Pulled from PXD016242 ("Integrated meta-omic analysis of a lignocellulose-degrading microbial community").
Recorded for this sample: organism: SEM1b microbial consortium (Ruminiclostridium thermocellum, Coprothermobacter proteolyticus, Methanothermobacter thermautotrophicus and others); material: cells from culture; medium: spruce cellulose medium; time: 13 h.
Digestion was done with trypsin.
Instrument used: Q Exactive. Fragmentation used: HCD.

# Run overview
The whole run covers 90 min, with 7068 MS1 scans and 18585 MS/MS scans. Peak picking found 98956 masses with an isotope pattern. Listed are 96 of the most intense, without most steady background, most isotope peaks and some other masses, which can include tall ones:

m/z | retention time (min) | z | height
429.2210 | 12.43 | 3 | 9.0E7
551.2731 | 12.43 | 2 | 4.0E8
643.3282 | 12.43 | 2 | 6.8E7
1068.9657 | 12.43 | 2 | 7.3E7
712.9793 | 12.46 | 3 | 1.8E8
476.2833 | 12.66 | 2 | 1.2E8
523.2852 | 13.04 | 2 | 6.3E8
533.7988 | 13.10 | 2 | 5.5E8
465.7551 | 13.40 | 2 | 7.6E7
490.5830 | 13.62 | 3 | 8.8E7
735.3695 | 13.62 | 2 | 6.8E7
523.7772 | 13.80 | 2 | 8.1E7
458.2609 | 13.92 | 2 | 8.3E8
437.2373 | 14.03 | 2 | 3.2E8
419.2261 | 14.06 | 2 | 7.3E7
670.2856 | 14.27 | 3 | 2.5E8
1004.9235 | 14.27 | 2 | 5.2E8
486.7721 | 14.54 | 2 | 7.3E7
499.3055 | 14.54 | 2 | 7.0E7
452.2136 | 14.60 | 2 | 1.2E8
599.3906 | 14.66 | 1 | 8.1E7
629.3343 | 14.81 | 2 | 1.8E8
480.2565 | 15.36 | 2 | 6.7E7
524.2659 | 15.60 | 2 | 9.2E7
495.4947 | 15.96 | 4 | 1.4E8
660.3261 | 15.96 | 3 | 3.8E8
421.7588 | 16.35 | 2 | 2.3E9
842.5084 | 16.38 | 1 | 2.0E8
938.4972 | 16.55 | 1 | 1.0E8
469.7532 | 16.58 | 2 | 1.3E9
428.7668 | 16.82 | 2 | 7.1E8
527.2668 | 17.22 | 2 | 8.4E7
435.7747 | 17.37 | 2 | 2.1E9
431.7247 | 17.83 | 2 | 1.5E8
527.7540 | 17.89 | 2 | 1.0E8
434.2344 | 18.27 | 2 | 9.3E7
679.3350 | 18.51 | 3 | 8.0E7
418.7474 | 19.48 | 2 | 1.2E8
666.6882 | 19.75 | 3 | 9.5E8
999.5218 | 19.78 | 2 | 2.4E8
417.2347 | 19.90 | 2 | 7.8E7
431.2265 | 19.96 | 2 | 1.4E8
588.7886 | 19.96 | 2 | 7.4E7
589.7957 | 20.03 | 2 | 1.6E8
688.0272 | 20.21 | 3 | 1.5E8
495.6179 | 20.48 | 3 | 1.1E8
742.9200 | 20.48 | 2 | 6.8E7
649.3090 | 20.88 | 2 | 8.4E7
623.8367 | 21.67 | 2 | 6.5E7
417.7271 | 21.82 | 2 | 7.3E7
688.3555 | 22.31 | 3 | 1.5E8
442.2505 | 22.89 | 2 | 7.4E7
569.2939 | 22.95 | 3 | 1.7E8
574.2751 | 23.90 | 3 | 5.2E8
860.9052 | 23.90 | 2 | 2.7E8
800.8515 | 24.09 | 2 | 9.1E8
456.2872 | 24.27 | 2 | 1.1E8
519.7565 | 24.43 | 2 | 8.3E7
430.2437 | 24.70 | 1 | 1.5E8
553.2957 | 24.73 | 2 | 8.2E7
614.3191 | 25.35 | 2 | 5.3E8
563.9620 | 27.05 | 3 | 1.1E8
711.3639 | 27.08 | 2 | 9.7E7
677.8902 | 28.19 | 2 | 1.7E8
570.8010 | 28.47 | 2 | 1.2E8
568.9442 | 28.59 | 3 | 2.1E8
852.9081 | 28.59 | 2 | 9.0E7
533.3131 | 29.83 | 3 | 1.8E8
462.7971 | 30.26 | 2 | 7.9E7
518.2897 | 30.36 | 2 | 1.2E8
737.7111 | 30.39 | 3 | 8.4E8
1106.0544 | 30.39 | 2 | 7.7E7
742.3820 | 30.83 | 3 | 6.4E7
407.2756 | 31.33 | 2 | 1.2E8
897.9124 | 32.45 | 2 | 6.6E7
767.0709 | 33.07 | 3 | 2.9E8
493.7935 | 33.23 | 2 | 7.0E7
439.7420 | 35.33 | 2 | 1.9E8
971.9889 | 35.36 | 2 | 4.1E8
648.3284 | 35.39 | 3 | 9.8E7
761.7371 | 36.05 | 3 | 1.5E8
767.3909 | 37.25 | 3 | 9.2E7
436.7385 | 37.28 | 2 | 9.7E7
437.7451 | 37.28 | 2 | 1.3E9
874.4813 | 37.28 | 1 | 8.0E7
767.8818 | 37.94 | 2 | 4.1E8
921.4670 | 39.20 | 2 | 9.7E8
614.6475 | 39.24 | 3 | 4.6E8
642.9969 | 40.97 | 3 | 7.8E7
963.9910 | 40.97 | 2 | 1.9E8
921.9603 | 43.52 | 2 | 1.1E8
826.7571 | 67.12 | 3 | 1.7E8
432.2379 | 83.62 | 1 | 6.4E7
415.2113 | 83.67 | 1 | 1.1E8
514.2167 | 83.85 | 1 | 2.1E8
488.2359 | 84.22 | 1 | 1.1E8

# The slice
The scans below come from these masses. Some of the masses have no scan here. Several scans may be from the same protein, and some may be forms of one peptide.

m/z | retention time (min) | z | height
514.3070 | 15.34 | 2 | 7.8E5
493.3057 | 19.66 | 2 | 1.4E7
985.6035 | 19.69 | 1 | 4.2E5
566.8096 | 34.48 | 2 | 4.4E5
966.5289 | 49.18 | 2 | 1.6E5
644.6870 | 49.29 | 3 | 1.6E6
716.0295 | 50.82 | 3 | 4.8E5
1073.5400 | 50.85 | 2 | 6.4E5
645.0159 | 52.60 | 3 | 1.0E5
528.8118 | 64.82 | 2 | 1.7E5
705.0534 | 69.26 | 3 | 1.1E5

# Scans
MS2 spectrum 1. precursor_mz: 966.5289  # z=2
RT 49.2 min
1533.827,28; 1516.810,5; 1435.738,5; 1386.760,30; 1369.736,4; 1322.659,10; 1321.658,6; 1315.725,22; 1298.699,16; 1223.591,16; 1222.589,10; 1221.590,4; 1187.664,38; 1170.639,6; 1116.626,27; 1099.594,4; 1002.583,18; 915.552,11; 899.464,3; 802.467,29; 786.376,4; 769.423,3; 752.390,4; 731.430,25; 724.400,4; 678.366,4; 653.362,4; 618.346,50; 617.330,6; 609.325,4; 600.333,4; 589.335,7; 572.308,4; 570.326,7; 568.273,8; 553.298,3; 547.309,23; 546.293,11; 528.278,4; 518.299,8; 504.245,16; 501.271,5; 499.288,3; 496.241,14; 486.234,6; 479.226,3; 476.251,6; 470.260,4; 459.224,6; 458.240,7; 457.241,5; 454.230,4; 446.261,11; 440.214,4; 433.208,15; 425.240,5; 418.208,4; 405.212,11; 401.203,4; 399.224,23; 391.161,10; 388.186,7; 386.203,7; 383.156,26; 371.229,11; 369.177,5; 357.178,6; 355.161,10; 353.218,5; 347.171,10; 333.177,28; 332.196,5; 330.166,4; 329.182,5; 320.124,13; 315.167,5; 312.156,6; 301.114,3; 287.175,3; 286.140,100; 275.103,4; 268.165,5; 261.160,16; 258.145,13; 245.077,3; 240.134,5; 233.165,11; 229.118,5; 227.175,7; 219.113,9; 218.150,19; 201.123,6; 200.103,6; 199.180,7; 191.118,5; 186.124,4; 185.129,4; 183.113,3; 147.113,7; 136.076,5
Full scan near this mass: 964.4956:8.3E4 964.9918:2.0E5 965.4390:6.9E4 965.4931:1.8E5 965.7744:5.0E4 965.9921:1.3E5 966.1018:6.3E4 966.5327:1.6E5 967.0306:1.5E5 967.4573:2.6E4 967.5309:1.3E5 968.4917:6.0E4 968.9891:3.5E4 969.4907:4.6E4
Likeliest peptide: GDIIFAQANSLAIATIDAK
Match probability: 0.99
Source protein: Transcription factor controlling fatty acid and phospholipid metabolism (fapR, F4LTK1, Tepidanaerobacter acetatoxydans)
Matched peaks:
147.113 → y1
218.150 → y2
333.177 → y3
446.261 → y4
547.309 → y5
618.346 → y6
731.430 → y7
802.467 → y8
915.552 → y9
1002.583 → y10
1116.626 → y11
1187.664 → y12
1315.725 → y13
1386.760 → y14
1533.827 → y15
286.140 → b3
399.224 → b4
546.293 → b5
617.330 → b6
201.123 → y2-NH3
315.167 → y3-H2O
600.333 → y6-H2O
1099.594 → y11-NH3
1170.639 → y12-NH3
1298.699 → y13-NH3
1369.736 → y14-NH3
1516.810 → y15-NH3
528.278 → b5-H2O
258.145 → a3
371.229 → a4
518.299 → a5
589.335 → a6
185.129 → internal LA
191.118 → internal FA-CO
199.180 → internal II-CO
200.103 → internal AQ
219.113 → internal FA
227.175 → internal II
229.118 → internal DI
233.165 → internal IF-CO
261.160 → internal IF
312.156 → internal TID-H2O
330.166 → internal TID
332.196 → internal IFA
347.171 → internal FAQ
386.203 → internal ANSL
401.203 → internal ATID
418.208 → internal FAQA

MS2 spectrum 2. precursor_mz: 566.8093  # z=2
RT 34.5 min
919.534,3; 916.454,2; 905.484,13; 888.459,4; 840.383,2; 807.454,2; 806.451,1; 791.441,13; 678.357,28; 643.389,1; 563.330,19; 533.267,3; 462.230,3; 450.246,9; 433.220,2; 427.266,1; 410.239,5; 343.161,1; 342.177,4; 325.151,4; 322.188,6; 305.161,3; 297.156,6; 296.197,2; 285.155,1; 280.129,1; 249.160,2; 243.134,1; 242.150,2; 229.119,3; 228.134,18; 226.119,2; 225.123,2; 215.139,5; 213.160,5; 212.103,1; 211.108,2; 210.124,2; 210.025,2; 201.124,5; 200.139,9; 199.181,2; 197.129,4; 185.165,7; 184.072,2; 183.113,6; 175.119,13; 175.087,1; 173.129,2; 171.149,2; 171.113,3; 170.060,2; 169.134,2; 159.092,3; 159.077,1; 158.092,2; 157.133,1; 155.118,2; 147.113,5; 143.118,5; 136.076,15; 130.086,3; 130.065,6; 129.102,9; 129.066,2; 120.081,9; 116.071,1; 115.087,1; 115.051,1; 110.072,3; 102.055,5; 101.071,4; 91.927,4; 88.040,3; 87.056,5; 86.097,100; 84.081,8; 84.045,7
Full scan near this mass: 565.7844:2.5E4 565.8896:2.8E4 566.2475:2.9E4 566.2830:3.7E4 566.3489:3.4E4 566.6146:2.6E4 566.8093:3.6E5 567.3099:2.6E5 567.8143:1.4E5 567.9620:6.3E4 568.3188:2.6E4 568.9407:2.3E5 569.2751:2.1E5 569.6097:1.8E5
Likeliest peptide: GGLNLDIQFR
Match probability: 0.99
Source protein: Protein-export membrane protein SecF (secF, A3DDV8, Acetivibrio thermocellus)
Matched peaks:
175.119 → y1
322.188 → y2
450.246 → y3
563.330 → y4
678.357 → y5
791.441 → y6
905.484 → y7
115.051 → b2
228.134 → b3
342.177 → b4
158.092 → y1-NH3
305.161 → y2-NH3
433.220 → y3-NH3
888.459 → y7-NH3
210.124 → b3-H2O
325.151 → b4-NH3
87.056 → a2
200.139 → a3
143.118 → internal GL-CO
171.113 → internal GL
201.124 → internal LD-CO
229.119 → internal LD
242.150 → internal IQ
285.155 → internal GLN
343.161 → internal NLD
84.045 → immonium Q-NH3
86.097 → immonium L/I
88.040 → immonium D
101.071 → immonium Q
120.081 → immonium F

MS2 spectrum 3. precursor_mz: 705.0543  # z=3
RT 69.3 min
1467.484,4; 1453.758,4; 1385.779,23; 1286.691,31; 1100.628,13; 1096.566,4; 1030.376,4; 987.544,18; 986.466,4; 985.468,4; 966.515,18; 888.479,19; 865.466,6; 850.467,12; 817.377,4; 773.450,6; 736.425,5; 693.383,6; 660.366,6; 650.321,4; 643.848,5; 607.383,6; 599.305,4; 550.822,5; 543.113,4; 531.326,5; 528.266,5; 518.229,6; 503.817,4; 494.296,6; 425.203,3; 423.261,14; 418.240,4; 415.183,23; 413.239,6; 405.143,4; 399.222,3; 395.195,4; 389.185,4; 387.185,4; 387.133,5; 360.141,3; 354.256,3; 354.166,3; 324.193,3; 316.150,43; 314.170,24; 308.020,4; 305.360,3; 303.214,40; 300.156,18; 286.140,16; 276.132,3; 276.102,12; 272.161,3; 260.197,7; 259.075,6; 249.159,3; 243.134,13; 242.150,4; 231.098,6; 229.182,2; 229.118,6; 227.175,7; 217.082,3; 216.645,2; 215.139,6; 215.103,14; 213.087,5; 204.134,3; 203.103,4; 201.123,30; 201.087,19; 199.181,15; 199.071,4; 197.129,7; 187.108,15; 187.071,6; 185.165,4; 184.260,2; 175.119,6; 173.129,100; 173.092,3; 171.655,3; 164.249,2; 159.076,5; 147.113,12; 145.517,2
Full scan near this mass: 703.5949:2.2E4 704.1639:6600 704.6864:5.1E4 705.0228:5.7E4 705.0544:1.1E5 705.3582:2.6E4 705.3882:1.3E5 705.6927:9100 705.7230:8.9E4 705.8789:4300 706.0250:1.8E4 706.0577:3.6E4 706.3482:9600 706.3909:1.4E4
Likeliest peptide: SIDVAEIVGELVDLELDKR
Match probability: 0.99
Source protein: Transcription factor controlling fatty acid and phospholipid metabolism (fapR, F4LTK1, Tepidanaerobacter acetatoxydans)
Matched peaks:
175.119 → y1
303.214 → y2
418.240 → y3
531.326 → y4
660.366 → y5
773.450 → y6
888.479 → y7
987.544 → y8
1100.628 → y9
550.822 → y9++
1286.691 → y11
643.848 → y11++
693.383 → y12++
201.123 → b2
316.150 → b3
173.129 → a2
173.092 → internal AE-CO
187.108 → internal DV-CO
201.087 → internal AE
215.103 → internal DV
215.139 → internal EI-CO
229.118 → internal ID
243.134 → internal EI
286.140 → internal DVA
314.170 → internal AEI
399.222 → internal IDVA
413.239 → internal VAEI
415.183 → internal DVAE
Further peaks fit a co-eluting peptide: ADLEM[Oxidation]QIESLTEELAYLK (3+, m/z 704.69): y1 147.113, b2 187.071, y2 260.197, b3 300.156, y3 423.261, y4 494.296, y5 607.383, y6 736.425, b7 817.377, y7 865.466, y8 966.515

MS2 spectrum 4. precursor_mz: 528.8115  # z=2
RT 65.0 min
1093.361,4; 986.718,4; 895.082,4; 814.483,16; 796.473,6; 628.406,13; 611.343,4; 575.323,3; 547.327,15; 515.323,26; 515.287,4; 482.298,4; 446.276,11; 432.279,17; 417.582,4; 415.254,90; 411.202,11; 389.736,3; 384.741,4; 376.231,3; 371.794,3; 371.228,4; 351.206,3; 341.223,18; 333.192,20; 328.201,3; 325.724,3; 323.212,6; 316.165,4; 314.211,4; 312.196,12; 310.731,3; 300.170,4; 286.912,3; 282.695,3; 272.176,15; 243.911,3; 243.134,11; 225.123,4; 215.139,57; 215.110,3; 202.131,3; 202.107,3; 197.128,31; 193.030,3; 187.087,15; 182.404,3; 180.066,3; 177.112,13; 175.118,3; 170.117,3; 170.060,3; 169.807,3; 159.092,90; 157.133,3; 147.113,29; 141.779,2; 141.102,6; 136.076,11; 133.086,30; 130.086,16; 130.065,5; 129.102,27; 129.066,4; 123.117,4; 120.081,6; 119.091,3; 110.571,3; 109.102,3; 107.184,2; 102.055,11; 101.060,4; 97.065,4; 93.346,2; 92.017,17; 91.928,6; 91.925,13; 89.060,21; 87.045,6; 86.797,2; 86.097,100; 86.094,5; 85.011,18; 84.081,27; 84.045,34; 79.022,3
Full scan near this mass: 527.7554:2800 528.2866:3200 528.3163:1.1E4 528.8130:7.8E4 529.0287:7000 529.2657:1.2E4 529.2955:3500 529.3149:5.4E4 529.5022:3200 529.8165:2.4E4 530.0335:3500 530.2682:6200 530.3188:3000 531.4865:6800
Likeliest peptide: none found

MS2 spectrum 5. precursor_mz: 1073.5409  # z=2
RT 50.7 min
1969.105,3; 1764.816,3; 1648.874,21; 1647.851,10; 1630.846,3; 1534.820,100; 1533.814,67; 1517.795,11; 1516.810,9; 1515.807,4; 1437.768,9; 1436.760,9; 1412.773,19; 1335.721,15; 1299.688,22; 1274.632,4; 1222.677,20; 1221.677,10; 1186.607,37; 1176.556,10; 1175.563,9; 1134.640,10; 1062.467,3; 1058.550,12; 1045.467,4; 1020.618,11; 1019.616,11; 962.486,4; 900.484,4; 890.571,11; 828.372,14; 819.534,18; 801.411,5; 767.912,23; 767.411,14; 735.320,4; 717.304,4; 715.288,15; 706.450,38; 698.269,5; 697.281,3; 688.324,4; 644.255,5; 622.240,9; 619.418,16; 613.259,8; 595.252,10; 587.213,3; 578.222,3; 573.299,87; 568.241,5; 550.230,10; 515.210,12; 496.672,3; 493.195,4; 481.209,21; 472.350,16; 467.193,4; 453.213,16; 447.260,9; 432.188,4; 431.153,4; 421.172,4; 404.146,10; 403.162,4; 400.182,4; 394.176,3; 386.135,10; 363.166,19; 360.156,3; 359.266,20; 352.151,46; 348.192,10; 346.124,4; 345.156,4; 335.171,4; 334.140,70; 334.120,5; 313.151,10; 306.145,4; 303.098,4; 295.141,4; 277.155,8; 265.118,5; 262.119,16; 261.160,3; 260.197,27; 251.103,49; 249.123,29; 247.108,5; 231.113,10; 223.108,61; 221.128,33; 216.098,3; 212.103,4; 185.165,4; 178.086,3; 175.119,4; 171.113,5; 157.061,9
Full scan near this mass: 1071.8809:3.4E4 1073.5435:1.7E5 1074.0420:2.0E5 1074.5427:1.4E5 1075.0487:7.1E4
Likeliest peptide: SYTFNPTNSDEAISFLVIK
Match probability: 0.99
Source protein: Protein-export membrane protein SecF (secF, A3DDV8, Acetivibrio thermocellus)
Matched peaks:
260.197 → y2
359.266 → y3
472.350 → y4
619.418 → y5
706.450 → y6
819.534 → y7
890.571 → y8
1019.616 → y9
1134.640 → y10
1221.677 → y11
1335.721 → y12
1436.760 → y13
1533.814 → y14
767.411 → y14++
1647.851 → y15
251.103 → b2
352.151 → b3
613.259 → b5
1515.807 → y14-H2O
1630.846 → y15-NH3
334.140 → b3-H2O
481.209 → b4-H2O
595.252 → b5-H2O
223.108 → a2
212.103 → internal NP
216.098 → internal TN
221.128 → internal TF-CO
231.113 → internal TF-H2O
247.108 → internal YT-H2O
249.123 → internal TF
261.160 → internal FL
262.119 → internal FN
265.118 → internal YT
295.141 → internal NPT-H2O
313.151 → internal NPT
345.156 → internal TFN-H2O
348.192 → internal ISF
363.166 → internal TFN
400.182 → internal PTNS
447.260 → internal SFLV
515.210 → internal PTNSD
644.255 → internal PTNSDE
767.912 → y14++ isotope
1020.618 → y9 isotope
1437.768 → y13 isotope
1534.820 → y14 isotope

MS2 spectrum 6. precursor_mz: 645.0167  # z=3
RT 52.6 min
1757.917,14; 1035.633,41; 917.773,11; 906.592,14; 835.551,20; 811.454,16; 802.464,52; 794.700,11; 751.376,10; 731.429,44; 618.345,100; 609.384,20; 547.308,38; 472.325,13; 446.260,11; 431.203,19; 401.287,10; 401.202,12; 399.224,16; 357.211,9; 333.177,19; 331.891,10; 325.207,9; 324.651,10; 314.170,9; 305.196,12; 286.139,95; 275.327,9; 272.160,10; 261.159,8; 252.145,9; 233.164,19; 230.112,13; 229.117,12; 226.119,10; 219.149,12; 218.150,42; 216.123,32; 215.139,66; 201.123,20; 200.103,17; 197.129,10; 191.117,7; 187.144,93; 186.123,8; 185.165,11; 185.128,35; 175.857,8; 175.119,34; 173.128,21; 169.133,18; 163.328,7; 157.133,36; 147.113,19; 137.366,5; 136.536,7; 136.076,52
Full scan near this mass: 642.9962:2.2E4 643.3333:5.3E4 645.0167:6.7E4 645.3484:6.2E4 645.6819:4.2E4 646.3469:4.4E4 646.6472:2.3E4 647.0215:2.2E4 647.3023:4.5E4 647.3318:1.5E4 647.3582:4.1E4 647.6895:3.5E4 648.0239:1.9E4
Relative to scan 1, this peptide measures about 0.99 Da heavier. Recurring here: scan 1's y1, y2, y3, y4, y5, y6, y7 and y8.
Likeliest peptide: GDIIFAQAN[Deamidated]SLAIATIDAK
Match probability: 0.60
Competing matches: GDIIFAQ[Deamidated]ANSLAIATIDAK (0.15); GDIIFAQANSLAIATIDAK at M+1 (0.10)
Source protein: Transcription factor controlling fatty acid and phospholipid metabolism (fapR, F4LTK1, Tepidanaerobacter acetatoxydans)
Matched peaks, assuming the first:
147.113 → y1
218.150 → y2
333.177 → y3
446.260 → y4
547.308 → y5
618.345 → y6
731.429 → y7
802.464 → y8
286.139 → b3
399.224 → b4
201.123 → y2-NH3
357.211 → y7-H2O++
272.160 → internal SLA
401.202 → internal ATID

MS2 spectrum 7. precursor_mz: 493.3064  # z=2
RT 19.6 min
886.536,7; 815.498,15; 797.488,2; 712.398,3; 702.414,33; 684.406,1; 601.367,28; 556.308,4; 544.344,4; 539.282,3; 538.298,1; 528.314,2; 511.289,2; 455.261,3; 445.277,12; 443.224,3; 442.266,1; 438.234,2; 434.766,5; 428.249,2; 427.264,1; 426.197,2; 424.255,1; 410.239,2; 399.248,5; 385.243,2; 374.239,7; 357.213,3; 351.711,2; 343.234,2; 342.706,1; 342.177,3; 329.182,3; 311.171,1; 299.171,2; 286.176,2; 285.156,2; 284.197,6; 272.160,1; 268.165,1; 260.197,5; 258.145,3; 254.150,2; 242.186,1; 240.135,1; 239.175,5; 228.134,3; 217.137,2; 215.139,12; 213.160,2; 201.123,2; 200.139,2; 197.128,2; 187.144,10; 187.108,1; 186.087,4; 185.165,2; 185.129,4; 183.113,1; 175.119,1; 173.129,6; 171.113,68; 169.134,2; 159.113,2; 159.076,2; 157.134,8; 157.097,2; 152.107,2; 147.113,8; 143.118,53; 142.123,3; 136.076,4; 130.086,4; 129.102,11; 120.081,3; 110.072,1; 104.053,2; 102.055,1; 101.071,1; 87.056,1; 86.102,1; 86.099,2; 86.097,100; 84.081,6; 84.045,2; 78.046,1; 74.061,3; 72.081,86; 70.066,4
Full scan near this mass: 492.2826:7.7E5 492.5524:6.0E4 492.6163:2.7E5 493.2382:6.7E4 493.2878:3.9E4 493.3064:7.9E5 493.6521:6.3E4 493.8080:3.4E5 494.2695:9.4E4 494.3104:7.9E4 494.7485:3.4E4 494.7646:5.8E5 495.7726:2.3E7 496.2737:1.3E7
Likeliest peptide: VALTGVANIK
Match probability: 0.99
Source protein: Transcription factor controlling fatty acid and phospholipid metabolism (fapR, F4LTK1, Tepidanaerobacter acetatoxydans)
Matched peaks:
147.113 → y1
260.197 → y2
374.239 → y3
445.277 → y4
544.344 → y5
601.367 → y6
702.414 → y7
351.711 → y7++
815.498 → y8
886.536 → y9
171.113 → b2
284.197 → b3
385.243 → b4
442.266 → b5
129.102 → y1-H2O
130.086 → y1-NH3
242.186 → y2-H2O
357.213 → y3-NH3
427.264 → y4-H2O
428.249 → y4-NH3
684.406 → y7-H2O
342.706 → y7-H2O++
797.488 → y8-H2O
399.248 → y8-H2O++
434.766 → y9-H2O++
424.255 → b5-H2O
143.118 → a2
157.097 → internal GV
157.134 → internal AL-CO
159.076 → internal TG
185.129 → internal AL
186.087 → internal AN
187.144 → internal LT-CO
197.128 → internal LT-H2O
200.139 → internal NI-CO
215.139 → internal LT
228.134 → internal NI
240.135 → internal TGV-H2O
254.150 → internal LTG-H2O
258.145 → internal TGV
268.165 → internal ALT-H2O
272.160 → internal LTG
285.156 → internal VAN
286.176 → internal ALT
299.171 → internal ANI
329.182 → internal TGVA
342.177 → internal GVAN
72.081 → immonium V
74.061 → immonium T
84.081 → immonium K-NH3
86.097 → immonium L/I
87.056 → immonium N

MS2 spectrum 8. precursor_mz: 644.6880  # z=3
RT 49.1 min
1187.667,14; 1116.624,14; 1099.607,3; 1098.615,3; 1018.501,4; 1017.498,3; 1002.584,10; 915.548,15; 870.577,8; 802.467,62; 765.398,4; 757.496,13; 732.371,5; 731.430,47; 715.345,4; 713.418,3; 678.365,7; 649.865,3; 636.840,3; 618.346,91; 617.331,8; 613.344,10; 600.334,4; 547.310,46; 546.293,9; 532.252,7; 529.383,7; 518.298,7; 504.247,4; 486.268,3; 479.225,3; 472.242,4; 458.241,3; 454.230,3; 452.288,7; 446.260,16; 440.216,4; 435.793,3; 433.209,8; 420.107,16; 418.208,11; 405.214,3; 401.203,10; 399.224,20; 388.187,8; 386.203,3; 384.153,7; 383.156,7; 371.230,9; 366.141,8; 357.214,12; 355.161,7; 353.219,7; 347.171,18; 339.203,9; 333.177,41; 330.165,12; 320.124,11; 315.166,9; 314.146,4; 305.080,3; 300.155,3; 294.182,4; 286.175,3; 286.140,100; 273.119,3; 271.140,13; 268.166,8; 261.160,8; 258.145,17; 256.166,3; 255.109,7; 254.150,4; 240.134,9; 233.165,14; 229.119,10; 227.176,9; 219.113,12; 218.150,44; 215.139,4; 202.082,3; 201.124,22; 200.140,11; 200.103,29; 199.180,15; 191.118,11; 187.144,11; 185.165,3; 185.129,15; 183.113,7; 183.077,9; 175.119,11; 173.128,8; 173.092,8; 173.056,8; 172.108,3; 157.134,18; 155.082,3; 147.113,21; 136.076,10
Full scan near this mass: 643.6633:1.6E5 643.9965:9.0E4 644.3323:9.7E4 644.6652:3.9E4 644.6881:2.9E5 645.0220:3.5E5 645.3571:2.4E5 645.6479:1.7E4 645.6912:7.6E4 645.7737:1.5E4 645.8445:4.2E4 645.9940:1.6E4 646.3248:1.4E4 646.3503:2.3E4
The same neutral mass as scan 1, in a different charge state and at about the same time. Shared peaks include scan 1's y5, y6, y7, y8, y9, y10, y11 and y12.
Likeliest peptide: GDIIFAQANSLAIATIDAK
Match probability: 0.99
Source protein: Transcription factor controlling fatty acid and phospholipid metabolism (fapR, F4LTK1, Tepidanaerobacter acetatoxydans)
Matched peaks:
147.113 → y1
218.150 → y2
333.177 → y3
446.260 → y4
547.310 → y5
618.346 → y6
731.430 → y7
802.467 → y8
915.548 → y9
1002.584 → y10
1116.624 → y11
1187.667 → y12
173.056 → b2
286.140 → b3
399.224 → b4
546.293 → b5
617.331 → b6
1017.498 → b10
200.140 → y2-H2O
201.124 → y2-NH3
315.166 → y3-H2O
600.334 → y6-H2O
713.418 → y7-H2O
357.214 → y7-H2O++
1098.615 → y11-H2O
1099.607 → y11-NH3
258.145 → a3
371.230 → a4
518.298 → a5
155.082 → internal AT-H2O
157.134 → internal LA-CO
172.108 → internal AQ-CO
173.092 → internal AT
185.129 → internal LA
187.144 → internal TI-CO
191.118 → internal FA-CO
199.180 → internal II-CO
200.103 → internal AQ
202.082 → internal NS
215.139 → internal TI
219.113 → internal FA
227.176 → internal II
229.119 → internal DI
233.165 → internal IF-CO
255.109 → internal ANS-H2O
256.166 → internal AIA
261.160 → internal IF
268.166 → internal IAT-H2O
271.140 → internal AQA
273.119 → internal ANS
286.175 → internal IAT
300.155 → internal IDA
314.146 → internal QAN
330.165 → internal TID
347.171 → internal FAQ
386.203 → internal ANSL
401.203 → internal ATID
418.208 → internal FAQA
1018.501 → b10 isotope

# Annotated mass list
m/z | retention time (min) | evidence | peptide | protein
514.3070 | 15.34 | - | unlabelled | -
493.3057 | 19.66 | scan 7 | VALTGVANIK | fapR
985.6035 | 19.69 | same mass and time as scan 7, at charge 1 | VALTGVANIK | fapR
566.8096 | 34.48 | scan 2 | GGLNLDIQFR | secF
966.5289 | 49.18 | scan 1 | GDIIFAQANSLAIATIDAK | fapR
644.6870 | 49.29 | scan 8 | GDIIFAQANSLAIATIDAK | fapR
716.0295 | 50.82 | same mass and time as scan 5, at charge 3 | SYTFNPTNSDEAISFLVIK | secF
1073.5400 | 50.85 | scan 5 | SYTFNPTNSDEAISFLVIK | secF
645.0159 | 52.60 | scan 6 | GDIIFAQAN[Deamidated]SLAIATIDAK (uncertain) | fapR
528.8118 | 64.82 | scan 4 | unlabelled | -
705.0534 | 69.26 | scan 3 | SIDVAEIVGELVDLELDKR | fapR

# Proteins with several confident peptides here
- Scans 1, 3, 6, 7 and 8: 3 peptides of Transcription factor controlling fatty acid and phospholipid metabolism (fapR, F4LTK1, Tepidanaerobacter acetatoxydans). These scans cover residues 70-88 and 109-137 of its 194 residues.
- Scans 2 and 5: 2 peptides of Protein-export membrane protein SecF (secF, A3DDV8, Acetivibrio thermocellus). These scans cover residues 32-41 and 78-96 of its 318 residues.